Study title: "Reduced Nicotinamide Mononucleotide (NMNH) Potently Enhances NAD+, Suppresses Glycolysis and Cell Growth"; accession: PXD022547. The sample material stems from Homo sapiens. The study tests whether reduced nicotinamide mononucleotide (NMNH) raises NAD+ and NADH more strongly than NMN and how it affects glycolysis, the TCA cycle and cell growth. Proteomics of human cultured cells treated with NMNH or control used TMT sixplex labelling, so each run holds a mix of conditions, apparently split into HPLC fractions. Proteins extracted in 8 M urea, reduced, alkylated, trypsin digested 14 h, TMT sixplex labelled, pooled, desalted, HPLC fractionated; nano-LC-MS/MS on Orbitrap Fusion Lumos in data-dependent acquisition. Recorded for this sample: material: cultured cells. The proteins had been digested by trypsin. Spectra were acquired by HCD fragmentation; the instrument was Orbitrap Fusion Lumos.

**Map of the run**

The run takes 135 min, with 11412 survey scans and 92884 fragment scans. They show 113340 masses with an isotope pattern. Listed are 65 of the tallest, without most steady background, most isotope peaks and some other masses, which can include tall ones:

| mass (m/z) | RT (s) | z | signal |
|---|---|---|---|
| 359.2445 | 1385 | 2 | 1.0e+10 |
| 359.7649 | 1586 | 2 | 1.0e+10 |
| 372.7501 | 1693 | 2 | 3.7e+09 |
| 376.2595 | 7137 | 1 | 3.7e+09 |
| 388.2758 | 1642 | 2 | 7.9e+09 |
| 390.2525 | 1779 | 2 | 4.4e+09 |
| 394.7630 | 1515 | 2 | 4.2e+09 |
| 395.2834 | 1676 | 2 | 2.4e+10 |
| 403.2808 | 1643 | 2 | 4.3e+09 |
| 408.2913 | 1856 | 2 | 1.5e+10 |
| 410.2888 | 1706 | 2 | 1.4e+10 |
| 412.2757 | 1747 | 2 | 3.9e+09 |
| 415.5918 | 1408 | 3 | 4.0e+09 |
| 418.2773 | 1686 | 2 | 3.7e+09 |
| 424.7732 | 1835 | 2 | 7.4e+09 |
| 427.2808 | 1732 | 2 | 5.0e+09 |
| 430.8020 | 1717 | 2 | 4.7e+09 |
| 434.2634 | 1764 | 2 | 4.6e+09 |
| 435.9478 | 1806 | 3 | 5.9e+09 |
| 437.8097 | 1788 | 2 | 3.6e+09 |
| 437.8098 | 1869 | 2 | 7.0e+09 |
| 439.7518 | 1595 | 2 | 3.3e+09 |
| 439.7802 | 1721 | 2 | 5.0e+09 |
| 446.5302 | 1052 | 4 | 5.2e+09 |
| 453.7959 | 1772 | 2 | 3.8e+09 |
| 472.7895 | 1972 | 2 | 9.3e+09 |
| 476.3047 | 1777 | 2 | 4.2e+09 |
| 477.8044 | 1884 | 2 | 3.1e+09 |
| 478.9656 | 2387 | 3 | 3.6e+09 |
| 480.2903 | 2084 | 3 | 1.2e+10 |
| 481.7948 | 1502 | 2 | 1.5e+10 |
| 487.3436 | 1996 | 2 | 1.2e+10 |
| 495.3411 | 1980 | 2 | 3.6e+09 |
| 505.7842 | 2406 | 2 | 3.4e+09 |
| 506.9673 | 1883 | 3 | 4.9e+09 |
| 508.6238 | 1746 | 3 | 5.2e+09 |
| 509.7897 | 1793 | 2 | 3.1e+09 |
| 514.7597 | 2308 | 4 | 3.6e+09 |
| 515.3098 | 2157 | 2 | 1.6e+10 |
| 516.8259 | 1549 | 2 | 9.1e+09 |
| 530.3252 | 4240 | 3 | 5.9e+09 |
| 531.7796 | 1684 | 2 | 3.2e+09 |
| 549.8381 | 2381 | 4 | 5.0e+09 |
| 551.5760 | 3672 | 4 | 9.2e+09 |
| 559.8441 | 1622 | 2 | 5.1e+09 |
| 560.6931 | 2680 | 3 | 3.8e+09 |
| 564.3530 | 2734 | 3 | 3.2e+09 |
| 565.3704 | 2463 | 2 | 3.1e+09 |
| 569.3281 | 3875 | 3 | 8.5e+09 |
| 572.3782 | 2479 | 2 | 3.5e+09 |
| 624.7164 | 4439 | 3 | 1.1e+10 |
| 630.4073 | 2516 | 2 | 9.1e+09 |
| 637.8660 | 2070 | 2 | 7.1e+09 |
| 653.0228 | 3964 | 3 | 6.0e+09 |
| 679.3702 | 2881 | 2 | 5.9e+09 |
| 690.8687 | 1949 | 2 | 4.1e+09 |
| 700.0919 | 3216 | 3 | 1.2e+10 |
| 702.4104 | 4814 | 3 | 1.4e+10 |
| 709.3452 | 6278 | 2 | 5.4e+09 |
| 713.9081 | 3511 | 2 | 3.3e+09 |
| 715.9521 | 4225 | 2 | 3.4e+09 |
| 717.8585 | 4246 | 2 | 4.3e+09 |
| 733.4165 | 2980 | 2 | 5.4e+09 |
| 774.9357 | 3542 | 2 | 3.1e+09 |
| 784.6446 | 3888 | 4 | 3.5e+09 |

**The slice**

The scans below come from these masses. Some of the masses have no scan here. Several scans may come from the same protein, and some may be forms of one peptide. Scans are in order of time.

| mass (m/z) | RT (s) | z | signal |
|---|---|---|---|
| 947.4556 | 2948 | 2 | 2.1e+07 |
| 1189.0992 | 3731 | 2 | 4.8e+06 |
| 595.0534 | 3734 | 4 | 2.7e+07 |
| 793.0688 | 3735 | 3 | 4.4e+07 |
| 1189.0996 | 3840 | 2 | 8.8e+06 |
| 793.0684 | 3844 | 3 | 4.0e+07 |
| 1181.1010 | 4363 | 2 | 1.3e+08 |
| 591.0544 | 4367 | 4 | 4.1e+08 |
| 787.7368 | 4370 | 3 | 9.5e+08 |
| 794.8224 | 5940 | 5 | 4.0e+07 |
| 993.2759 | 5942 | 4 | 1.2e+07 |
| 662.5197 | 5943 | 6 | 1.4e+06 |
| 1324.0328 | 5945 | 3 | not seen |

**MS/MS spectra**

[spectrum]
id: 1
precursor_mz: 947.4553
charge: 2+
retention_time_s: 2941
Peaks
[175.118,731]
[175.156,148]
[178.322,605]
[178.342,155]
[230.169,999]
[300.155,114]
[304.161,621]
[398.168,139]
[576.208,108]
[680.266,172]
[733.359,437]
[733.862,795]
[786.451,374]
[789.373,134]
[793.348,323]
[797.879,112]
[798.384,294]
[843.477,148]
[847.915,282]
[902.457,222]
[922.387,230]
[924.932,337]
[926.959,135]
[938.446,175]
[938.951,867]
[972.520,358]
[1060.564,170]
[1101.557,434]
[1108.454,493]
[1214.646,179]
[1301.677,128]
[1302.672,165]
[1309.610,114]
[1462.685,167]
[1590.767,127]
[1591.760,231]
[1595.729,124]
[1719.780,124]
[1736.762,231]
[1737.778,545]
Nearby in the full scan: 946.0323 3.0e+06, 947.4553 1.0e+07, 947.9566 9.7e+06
Peptide: [TMT6plex]-GAVEK[Lactyl]GEELSC[Carbamidomethyl]EER, 75% / something unlisted, 25%
Protein: 14-3-3 protein sigma (SFN, P31947), if the peptide is right
Identified fragments: 175.118 [y1+] | 230.169 [whole tag] | 300.155 [internal-AVE] | 304.161 [y2+] | 576.208 [y4-NH3+] | 680.266 [y5+] | 786.451 [b5+] | 793.348 [y6+] | 843.477 [b6+] | 922.387 [y7+] | 938.446 [p-H2O++] | 938.951 [p-NH3++] | 972.520 [b7+] | 1101.557 [b8+] | 1108.454 [y9+] | 1214.646 [b9+] | 1301.677 [b10+] | 1302.672 [b10+ iso1] | 1590.767 [b12+] | 1591.760 [b12+ iso1] | 1719.780 [b13+]

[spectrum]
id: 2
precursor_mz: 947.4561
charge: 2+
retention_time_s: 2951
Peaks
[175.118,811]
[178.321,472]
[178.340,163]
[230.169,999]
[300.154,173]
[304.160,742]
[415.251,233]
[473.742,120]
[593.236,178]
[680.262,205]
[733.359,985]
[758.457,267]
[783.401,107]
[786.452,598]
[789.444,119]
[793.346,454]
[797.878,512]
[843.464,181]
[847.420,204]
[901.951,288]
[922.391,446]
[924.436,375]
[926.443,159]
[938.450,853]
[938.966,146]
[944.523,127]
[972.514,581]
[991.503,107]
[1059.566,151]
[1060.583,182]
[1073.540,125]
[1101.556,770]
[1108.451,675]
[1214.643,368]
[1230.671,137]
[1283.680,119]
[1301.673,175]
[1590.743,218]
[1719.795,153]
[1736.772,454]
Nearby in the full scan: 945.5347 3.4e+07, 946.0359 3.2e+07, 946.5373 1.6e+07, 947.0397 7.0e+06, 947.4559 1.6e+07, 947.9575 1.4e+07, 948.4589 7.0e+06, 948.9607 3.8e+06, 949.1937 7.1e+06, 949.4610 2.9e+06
Peptide: [TMT6plex]-GAVEK[Lactyl]GEELSC[Carbamidomethyl]EER, 75% / something unlisted, 25%
Protein: 14-3-3 protein sigma (SFN, P31947), if the peptide is right
Identified fragments: 175.118 [y1+] | 230.169 [whole tag] | 300.154 [internal-AVE] | 304.160 [y2+] | 593.236 [y4+] | 680.262 [y5+] | 758.457 [a5+] | 786.452 [b5+] | 793.346 [y6+] | 922.391 [y7+] | 938.450 [p-H2O++] | 944.523 [a7+] | 972.514 [b7+] | 1101.556 [b8+] | 1108.451 [y9+] | 1214.643 [b9+] | 1301.673 [b10+] | 1590.743 [b12+] | 1719.795 [b13+]

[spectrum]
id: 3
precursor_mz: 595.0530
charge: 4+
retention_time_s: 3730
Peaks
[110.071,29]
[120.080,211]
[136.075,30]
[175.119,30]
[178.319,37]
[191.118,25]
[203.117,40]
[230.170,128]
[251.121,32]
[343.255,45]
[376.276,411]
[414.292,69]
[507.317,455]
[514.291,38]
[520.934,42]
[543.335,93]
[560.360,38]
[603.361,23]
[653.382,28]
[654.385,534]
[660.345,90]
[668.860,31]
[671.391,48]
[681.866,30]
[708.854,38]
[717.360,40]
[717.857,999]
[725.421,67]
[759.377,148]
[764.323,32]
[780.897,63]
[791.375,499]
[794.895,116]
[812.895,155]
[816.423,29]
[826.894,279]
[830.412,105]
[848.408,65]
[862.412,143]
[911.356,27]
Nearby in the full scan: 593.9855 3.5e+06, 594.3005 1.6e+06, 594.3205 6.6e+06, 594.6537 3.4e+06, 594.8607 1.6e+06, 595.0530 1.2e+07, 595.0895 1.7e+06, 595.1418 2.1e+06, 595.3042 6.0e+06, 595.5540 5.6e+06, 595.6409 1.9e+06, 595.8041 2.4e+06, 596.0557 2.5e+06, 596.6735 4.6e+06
Peptide: [TMT6plex]-LAEQAERYEDM[Oxidation]AAFMK[TMT6plex], 99%
Protein: 14-3-3 protein sigma (SFN, P31947)
Identified fragments: 120.080 [imm(F)] | 136.075 [imm(Y)] | 230.170 [whole tag] | 343.255 [b1+] | 376.276 [y1+] | 414.292 [b2+] | 507.317 [y2+] | 514.291 [b7++] | 543.335 [b3+] | 653.382 [b4-H2O+] | 654.385 [y3+] | 660.345 [b9++] | 671.391 [b4+] | 708.854 [b10-H2O++] | 717.857 [b10++] | 725.421 [y4+] | 791.375 [b11++] | 826.894 [b12++] | 862.412 [b13++]

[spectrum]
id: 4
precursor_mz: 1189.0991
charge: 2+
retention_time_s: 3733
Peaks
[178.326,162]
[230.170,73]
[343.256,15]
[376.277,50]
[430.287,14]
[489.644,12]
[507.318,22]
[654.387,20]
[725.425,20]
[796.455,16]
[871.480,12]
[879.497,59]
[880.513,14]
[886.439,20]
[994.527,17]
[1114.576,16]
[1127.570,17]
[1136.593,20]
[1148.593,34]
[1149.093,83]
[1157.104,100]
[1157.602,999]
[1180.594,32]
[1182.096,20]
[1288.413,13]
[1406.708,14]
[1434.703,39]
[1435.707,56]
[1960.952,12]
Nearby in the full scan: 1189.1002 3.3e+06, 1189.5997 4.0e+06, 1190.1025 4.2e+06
Same neutral mass as scan 3, in a different charge state and at about the same time. Recurring here: scan 3's b1+, y1+, y2+, y3+ and y4+.
Peptide: [TMT6plex]-LAEQAERYEDM[Oxidation]AAFMK[TMT6plex], 90%
Protein: 14-3-3 protein sigma (SFN, P31947)
Identified fragments: 230.170 [whole tag] | 343.256 [b1+] | 376.277 [y1+] | 507.318 [y2+] | 654.387 [y3+] | 725.425 [y4+] | 796.455 [y5+] | 871.480 [b6+] | 879.497 [y6-CH4SO+] | 994.527 [y7-CH4SO+] | 1157.104 [p-CH4SO++] | 1180.594 [p-NH3++] | 1406.708 [a10+] | 1434.703 [b10+] | 1435.707 [b10+ iso1]

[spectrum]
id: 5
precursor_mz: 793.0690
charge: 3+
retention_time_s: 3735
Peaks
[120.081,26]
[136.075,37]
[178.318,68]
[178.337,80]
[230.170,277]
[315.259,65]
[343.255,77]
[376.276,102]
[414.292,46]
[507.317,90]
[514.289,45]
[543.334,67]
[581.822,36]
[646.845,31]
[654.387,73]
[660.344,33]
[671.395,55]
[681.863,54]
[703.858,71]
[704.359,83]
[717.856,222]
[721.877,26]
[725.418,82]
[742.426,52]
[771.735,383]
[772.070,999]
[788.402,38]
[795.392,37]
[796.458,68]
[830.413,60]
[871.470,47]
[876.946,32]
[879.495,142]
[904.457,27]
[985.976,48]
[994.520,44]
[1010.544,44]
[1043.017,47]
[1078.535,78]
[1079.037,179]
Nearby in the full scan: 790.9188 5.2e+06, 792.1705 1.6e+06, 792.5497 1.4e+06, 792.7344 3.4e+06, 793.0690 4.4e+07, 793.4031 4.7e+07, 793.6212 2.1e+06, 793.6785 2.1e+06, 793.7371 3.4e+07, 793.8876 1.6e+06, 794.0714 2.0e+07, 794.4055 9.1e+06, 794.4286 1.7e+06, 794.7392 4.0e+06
Same neutral mass as scan 4, in a different charge state and at about the same time. Shared peaks include scan 4's b1+, b6+, y1+, y2+, y3+, y4+ and y5+.
Peptide: [TMT6plex]-LAEQAERYEDM[Oxidation]AAFMK[TMT6plex], 99%
Protein: 14-3-3 protein sigma (SFN, P31947)
Identified fragments: 120.081 [imm(F)] | 136.075 [imm(Y)] | 230.170 [whole tag] | 315.259 [a1+] | 343.255 [b1+] | 376.276 [y1+] | 414.292 [b2+] | 507.317 [y2+] | 514.289 [b7++] | 543.334 [b3+] | 654.387 [y3+] | 660.344 [b9++] | 671.395 [b4+] | 717.856 [b10++] | 725.418 [y4+] | 742.426 [b5+] | 771.735 [p-CH4SO+++] | 772.070 [p-CH4SO+++ iso1] | 796.458 [y5+] | 871.470 [b6+] | 879.495 [y6-CH4SO+] | 994.520 [y7-CH4SO+] | 1010.544 [b7-NH3+]

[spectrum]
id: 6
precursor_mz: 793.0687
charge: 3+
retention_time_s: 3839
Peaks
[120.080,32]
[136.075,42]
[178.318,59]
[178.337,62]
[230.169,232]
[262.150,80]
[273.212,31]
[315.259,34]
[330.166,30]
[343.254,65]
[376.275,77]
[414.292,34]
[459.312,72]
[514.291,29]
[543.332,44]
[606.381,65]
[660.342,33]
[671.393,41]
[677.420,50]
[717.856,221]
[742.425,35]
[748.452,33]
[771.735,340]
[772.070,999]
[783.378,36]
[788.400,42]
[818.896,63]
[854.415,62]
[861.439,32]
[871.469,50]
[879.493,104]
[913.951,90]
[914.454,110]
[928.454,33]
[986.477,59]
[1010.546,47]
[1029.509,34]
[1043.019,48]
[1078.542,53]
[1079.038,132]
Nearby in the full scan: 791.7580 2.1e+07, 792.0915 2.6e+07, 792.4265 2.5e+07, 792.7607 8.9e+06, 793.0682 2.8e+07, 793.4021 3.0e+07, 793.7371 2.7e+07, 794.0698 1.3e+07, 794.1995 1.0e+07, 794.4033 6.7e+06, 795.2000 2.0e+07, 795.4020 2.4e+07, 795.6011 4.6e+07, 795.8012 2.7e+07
Same neutral mass as scan 4, at another charge, but 2 min later. A modification may sit on another residue here, which would move the fragments between the two sites. The peaks in common include scan 4's b1+, b6+ and y1+.
Peptide: [TMT6plex]-LAEQAERYEDMAAFM[Oxidation]K[TMT6plex], 99%
Protein: 14-3-3 protein sigma (SFN, P31947)
Identified fragments: 120.080 [imm(F)] | 136.075 [imm(Y)] | 230.169 [whole tag] | 315.259 [a1+] | 343.254 [b1+] | 376.275 [y1+] | 414.292 [b2+] | 459.312 [y2-CH4SO+] | 514.291 [b7++] | 543.332 [b3+] | 606.381 [y3-CH4SO+] | 660.342 [b9++] | 671.393 [b4+] | 677.420 [y4-CH4SO+] | 717.856 [b10++] | 742.425 [b5+] | 748.452 [y5-CH4SO+] | 771.735 [p-CH4SO+++] | 783.378 [b11++] | 818.896 [b12++] | 854.415 [b13++] | 871.469 [b6+] | 879.493 [y6-CH4SO+] | 1010.546 [b7-NH3+]

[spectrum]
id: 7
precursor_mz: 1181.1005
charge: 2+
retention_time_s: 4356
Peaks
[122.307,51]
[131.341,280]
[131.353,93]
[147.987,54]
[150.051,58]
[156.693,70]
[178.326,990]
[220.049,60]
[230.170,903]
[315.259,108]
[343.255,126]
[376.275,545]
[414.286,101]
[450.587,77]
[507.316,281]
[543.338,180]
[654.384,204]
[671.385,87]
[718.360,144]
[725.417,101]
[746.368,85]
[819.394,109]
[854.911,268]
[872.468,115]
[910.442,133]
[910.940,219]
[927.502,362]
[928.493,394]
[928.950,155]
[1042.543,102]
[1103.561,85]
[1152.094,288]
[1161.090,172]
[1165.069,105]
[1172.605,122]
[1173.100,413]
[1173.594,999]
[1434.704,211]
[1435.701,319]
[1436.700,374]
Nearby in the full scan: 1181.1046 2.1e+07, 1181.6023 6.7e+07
Compared with scan 3, this peptide measures about 16.00 Da lighter. Recurring here: that scan's b1+, b2+, b3+, b4+, y1+, y2+, y3+ and y4+.
Peptide: [TMT6plex]-LAEQAERYEDMAAFMK[TMT6plex], 99%
Protein: 14-3-3 protein sigma (SFN, P31947)
Identified fragments: 230.170 [whole tag] | 315.259 [a1+] | 343.255 [b1+] | 376.275 [y1+] | 414.286 [b2+] | 507.316 [y2+] | 543.338 [b3+] | 654.384 [y3+] | 671.385 [b4+] | 725.417 [y4+] | 927.502 [y6+] | 1042.543 [y7+] | 1172.605 [p-NH3++] | 1173.594 [b8-NH3+] | 1434.704 [b10+] | 1435.701 [b10+ iso1] | 1436.700 [b10+ iso2]

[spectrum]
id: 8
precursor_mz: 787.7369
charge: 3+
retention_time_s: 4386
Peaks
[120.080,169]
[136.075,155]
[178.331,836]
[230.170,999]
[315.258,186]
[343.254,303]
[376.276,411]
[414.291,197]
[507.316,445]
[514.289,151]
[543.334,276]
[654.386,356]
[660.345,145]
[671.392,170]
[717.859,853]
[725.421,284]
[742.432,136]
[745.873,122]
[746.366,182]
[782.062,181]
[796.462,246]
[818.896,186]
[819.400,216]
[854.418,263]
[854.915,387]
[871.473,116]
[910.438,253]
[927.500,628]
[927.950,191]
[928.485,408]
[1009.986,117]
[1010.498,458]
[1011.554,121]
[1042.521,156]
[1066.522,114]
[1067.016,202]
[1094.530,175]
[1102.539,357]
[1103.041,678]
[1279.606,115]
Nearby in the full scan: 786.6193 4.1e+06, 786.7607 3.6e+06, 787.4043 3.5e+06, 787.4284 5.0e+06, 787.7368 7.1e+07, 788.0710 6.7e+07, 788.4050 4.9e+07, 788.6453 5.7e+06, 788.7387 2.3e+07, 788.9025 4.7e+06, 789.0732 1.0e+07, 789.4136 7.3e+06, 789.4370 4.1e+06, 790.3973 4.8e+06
Same neutral mass as scan 7, at another charge. Shared peaks include that scan's b3+, b4+, y1+, y2+, y3+, y4+, y6+ and y7+.
Peptide: [TMT6plex]-LAEQAERYEDMAAFMK[TMT6plex], 99%
Protein: 14-3-3 protein sigma (SFN, P31947)
Identified fragments: 120.080 [imm(F)] | 136.075 [imm(Y)] | 230.170 [whole tag] | 315.258 [a1+] | 343.254 [b1+] | 376.276 [y1+] | 414.291 [b2+] | 507.316 [y2+] | 514.289 [b7++] | 543.334 [b3+] | 654.386 [y3+] | 660.345 [b9++] | 671.392 [b4+] | 717.859 [b10++] | 725.421 [y4+] | 742.432 [b5+] | 745.873 [y10++] | 782.062 [p-NH3+++] | 796.462 [y5+] | 818.896 [b12++] | 819.400 [b12++ iso1] | 854.418 [b13++] | 854.915 [b13++ iso1] | 871.473 [b6+] | 927.500 [y6+] | 927.950 [b14++] | 1009.986 [y15++] | 1042.521 [y7+]

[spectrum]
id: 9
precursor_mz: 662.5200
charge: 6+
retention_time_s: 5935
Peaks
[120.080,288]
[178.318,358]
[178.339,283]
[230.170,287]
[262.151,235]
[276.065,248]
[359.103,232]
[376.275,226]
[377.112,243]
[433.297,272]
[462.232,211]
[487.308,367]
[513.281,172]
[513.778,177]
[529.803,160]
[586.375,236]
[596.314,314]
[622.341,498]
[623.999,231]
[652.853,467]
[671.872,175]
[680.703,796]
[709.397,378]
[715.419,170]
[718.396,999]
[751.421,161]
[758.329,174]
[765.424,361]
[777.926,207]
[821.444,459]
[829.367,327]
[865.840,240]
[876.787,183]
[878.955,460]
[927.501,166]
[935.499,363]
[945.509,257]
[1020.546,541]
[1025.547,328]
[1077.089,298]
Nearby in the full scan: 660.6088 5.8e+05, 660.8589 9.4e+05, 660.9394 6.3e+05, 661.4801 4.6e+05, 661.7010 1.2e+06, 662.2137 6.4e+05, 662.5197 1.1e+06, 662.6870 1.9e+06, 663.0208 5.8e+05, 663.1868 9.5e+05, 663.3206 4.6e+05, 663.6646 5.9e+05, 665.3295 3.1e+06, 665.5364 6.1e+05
Peptide: EK[TMT6plex]VETELQGVC[Carbamidomethyl]DTVLGLLDSHLIK[TMT6plex]EAGDAESR, 99%
Protein: 14-3-3 protein sigma (SFN, P31947)
Identified fragments: 230.170 [whole tag] | 262.151 [y2+] | 276.065 [internal-C[Carbamidomethyl]D] | 359.103 [internal-C[Carbamidomethyl]DT-H2O] | 377.112 [internal-C[Carbamidomethyl]DT] | 462.232 [y4+] | 487.308 [b2+] | 529.803 [b7++] | 586.375 [b3+] | 596.314 [y9++] | 622.341 [b9++] | 623.999 [y15+++] | 652.853 [y10++] | 671.872 [b10++] | 680.703 [y17+++] | 709.397 [y11++] | 715.419 [b4+] | 718.396 [y18+++] | 751.421 [y19+++] | 777.926 [y12++] | 821.444 [y13++] | 876.787 [y22+++] | 878.955 [y14++] | 927.501 [b6-H2O+] | 935.499 [y15++] | 945.509 [b6+] | 1020.546 [y17++] | 1077.089 [y18++]

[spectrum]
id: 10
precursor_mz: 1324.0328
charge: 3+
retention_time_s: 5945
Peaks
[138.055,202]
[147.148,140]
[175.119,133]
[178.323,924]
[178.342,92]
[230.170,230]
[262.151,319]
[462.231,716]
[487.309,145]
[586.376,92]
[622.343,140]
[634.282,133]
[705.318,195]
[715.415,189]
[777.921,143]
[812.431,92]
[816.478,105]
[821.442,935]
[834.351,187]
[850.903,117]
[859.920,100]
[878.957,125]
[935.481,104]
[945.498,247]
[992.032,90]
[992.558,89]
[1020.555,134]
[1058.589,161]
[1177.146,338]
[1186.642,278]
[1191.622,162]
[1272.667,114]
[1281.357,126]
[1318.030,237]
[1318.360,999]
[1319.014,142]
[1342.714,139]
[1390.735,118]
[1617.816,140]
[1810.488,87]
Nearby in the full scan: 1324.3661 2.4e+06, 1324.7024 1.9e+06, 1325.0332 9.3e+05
The same neutral mass as scan 9, in a different charge state and at about the same time. The peaks in common include scan 9's b9++, y2+, y4+, y12++, y13++, y14++, y15++ and y17++.
Peptide: EK[TMT6plex]VETELQGVC[Carbamidomethyl]DTVLGLLDSHLIK[TMT6plex]EAGDAESR, 99%
Protein: 14-3-3 protein sigma (SFN, P31947)
Identified fragments: 175.119 [y1+] | 230.170 [whole tag] | 262.151 [y2+] | 462.231 [y4+] | 487.309 [b2+] | 586.376 [b3+] | 622.343 [b9++] | 634.282 [y6+] | 705.318 [y7+] | 715.415 [b4+] | 777.921 [y12++] | 812.431 [y13-H2O++] | 816.478 [b5+] | 821.442 [y13++] | 834.351 [y8+] | 859.920 [b13++] | 878.957 [y14++] | 935.481 [y15++] | 945.498 [b6+] | 992.032 [y16++] | 1020.555 [y17++] | 1058.589 [b7+] | 1177.146 [y20++] | 1186.642 [b8+] | 1191.622 [y9+] | 1318.030 [p-H2O+++] | 1318.360 [p-NH3+++] | 1617.816 [b12+]

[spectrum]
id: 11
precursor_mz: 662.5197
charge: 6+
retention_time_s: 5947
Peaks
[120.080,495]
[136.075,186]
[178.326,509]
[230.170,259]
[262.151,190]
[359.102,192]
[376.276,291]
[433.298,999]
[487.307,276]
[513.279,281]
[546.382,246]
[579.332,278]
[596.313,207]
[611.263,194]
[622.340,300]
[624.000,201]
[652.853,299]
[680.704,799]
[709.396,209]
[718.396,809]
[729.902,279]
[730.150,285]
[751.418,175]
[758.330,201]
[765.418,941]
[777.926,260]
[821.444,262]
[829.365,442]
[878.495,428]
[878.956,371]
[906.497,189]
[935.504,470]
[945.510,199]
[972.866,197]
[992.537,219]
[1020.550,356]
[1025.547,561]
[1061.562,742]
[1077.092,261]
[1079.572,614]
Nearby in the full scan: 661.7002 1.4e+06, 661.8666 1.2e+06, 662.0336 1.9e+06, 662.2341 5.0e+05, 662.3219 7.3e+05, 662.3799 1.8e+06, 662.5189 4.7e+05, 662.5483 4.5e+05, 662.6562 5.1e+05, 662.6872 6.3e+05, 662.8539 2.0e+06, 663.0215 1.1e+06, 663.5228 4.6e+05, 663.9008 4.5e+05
The same precursor as scan 9 and at about the same time. Recurring here: that scan's y14++, y15++, y15+++, y17++, y17+++, y18++, y18+++ and y19+++.
Peptide: EK[TMT6plex]VETELQGVC[Carbamidomethyl]DTVLGLLDSHLIK[TMT6plex]EAGDAESR, 90%
Protein: 14-3-3 protein sigma (SFN, P31947)
Identified fragments: 230.170 [whole tag] | 262.151 [y2+] | 487.307 [b2+] | 596.313 [y9++] | 622.340 [b9++] | 624.000 [y15+++] | 652.853 [y10++] | 680.704 [y17+++] | 709.396 [y11++] | 718.396 [y18+++] | 751.418 [y19+++] | 777.926 [y12++] | 821.444 [y13++] | 878.956 [y14++] | 935.504 [y15++] | 945.510 [b6+] | 1020.550 [y17++] | 1077.092 [y18++]

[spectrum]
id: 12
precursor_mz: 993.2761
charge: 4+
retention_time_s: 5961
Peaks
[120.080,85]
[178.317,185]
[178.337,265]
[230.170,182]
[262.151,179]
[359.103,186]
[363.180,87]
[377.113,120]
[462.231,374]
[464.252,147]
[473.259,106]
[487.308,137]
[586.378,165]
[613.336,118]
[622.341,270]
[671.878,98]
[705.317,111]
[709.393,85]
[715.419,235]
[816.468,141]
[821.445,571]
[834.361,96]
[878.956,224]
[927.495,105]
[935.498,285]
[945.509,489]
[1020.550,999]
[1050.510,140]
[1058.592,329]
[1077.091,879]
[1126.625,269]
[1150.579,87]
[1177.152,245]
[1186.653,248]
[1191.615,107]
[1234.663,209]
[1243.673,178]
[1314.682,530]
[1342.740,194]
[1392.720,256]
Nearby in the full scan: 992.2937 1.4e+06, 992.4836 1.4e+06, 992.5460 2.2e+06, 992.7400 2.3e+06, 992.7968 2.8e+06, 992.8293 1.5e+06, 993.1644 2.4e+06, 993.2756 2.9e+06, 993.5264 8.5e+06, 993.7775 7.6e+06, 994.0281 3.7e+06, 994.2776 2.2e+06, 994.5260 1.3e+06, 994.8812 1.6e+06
Peptide: K[TMT6plex]EVETELQGVC[Carbamidomethyl]DTVLGLLDSHLIK[TMT6plex]EAGDAESR, 40% / EK[TMT6plex]VETELQGVC[Carbamidomethyl]DTVLGLLDSHLIK[TMT6plex]EAGDAESR, 35% / something unlisted, 25%
Identified fragments, assuming the first: 230.170 [whole tag] | 262.151 [y2+] | 359.103 [internal-C[Carbamidomethyl]DT-H2O] | 377.113 [internal-C[Carbamidomethyl]DT] | 462.231 [y4+] | 464.252 [b6-H2O++] | 473.259 [b6++] | 487.308 [b2+] | 586.378 [b3+] | 613.336 [b9-H2O++] | 622.341 [b9++] | 671.878 [b10++] | 705.317 [y7+] | 709.393 [y11++] | 715.419 [b4+] | 816.468 [b5+] | 821.445 [y13++] | 834.361 [y8+] | 878.956 [y14++] | 927.495 [b6-H2O+] | 935.498 [y15++] | 945.509 [b6+] | 1020.550 [y17++] | 1058.592 [b7+] | 1077.091 [y18++] | 1126.625 [y19++] | 1177.152 [y20++] | 1186.653 [b8+] | 1191.615 [y9+] | 1234.663 [y21++] | 1243.673 [b9+] | 1314.682 [y22++] | 1342.740 [b10+] | 1392.720 [y24++]

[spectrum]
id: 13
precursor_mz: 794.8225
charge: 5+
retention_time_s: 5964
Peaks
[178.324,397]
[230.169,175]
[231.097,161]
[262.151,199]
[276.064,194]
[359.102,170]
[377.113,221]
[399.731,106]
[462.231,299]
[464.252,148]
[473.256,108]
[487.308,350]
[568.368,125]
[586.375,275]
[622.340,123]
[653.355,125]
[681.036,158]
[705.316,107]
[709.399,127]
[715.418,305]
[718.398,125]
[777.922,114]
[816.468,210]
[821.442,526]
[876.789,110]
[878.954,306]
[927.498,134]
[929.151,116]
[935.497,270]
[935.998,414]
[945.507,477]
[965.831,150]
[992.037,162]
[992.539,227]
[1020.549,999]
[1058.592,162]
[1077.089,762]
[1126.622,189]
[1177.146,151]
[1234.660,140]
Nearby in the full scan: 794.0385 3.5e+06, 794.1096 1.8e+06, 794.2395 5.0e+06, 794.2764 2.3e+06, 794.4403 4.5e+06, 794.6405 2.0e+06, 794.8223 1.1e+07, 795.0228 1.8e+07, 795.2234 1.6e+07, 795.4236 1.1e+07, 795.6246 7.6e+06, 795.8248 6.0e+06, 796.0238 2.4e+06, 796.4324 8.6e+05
Same neutral mass as scan 9, at another charge and at about the same time. Shared peaks include that scan's y12++, y13++, y14++, y15++, y17++, y18++, y18+++ and y22+++.
Peptide: EK[TMT6plex]VETELQGVC[Carbamidomethyl]DTVLGLLDSHLIK[TMT6plex]EAGDAESR, 95%
Protein: 14-3-3 protein sigma (SFN, P31947)
Identified fragments: 230.169 [whole tag] | 231.097 [internal-ET] | 262.151 [y2+] | 276.064 [internal-C[Carbamidomethyl]D] | 359.102 [internal-C[Carbamidomethyl]DT-H2O] | 377.113 [internal-C[Carbamidomethyl]DT] | 399.731 [b5-H2O++] | 462.231 [y4+] | 464.252 [b6-H2O++] | 473.256 [b6++] | 487.308 [b2+] | 568.368 [b3-H2O+] | 586.375 [b3+] | 622.340 [b9++] | 705.316 [y7+] | 709.399 [y11++] | 715.418 [b4+] | 718.398 [y18+++] | 777.922 [y12++] | 816.468 [b5+] | 821.442 [y13++] | 876.789 [y22+++] | 878.954 [y14++] | 927.498 [b6-H2O+] | 935.497 [y15++] | 935.998 [y15++ iso1] | 945.507 [b6+] | 992.037 [y16++] | 992.539 [y16++ iso1] | 1020.549 [y17++] | 1058.592 [b7+] | 1077.089 [y18++] | 1126.622 [y19++] | 1177.146 [y20++] | 1234.660 [y21++]

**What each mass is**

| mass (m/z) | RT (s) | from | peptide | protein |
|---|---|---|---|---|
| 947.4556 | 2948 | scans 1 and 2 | [TMT6plex]-GAVEK[Lactyl]GEELSC[Carbamidomethyl]EER (uncertain) | SFN, if the peptide is right |
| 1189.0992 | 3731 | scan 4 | [TMT6plex]-LAEQAERYEDM[Oxidation]AAFMK[TMT6plex] | SFN |
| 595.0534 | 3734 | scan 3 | [TMT6plex]-LAEQAERYEDM[Oxidation]AAFMK[TMT6plex] | SFN |
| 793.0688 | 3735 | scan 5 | [TMT6plex]-LAEQAERYEDM[Oxidation]AAFMK[TMT6plex] | SFN |
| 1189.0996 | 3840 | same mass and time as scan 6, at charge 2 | [TMT6plex]-LAEQAERYEDMAAFM[Oxidation]K[TMT6plex] | SFN |
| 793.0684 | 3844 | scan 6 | [TMT6plex]-LAEQAERYEDMAAFM[Oxidation]K[TMT6plex] | SFN |
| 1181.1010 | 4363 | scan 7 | [TMT6plex]-LAEQAERYEDMAAFMK[TMT6plex] | SFN |
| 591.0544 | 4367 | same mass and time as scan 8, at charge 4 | [TMT6plex]-LAEQAERYEDMAAFMK[TMT6plex] | SFN |
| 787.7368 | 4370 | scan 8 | [TMT6plex]-LAEQAERYEDMAAFMK[TMT6plex] | SFN |
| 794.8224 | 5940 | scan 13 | EK[TMT6plex]VETELQGVC[Carbamidomethyl]DTVLGLLDSHLIK[TMT6plex]EAGDAESR | SFN |
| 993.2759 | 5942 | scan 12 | K[TMT6plex]EVETELQGVC[Carbamidomethyl]DTVLGLLDSHLIK[TMT6plex]EAGDAESR (only a guess) | - |
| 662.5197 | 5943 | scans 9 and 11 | EK[TMT6plex]VETELQGVC[Carbamidomethyl]DTVLGLLDSHLIK[TMT6plex]EAGDAESR | SFN |
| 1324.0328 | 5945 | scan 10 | EK[TMT6plex]VETELQGVC[Carbamidomethyl]DTVLGLLDSHLIK[TMT6plex]EAGDAESR | SFN |

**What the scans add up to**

- Scans 3, 4, 5, 6, 7, 8, 9, 10, 11 and 13: 2 peptides of 14-3-3 protein sigma (SFN, P31947). These scans cover residues 12-27 and 86-117 of its 248 residues. Scans 1 and 2 may belong here too.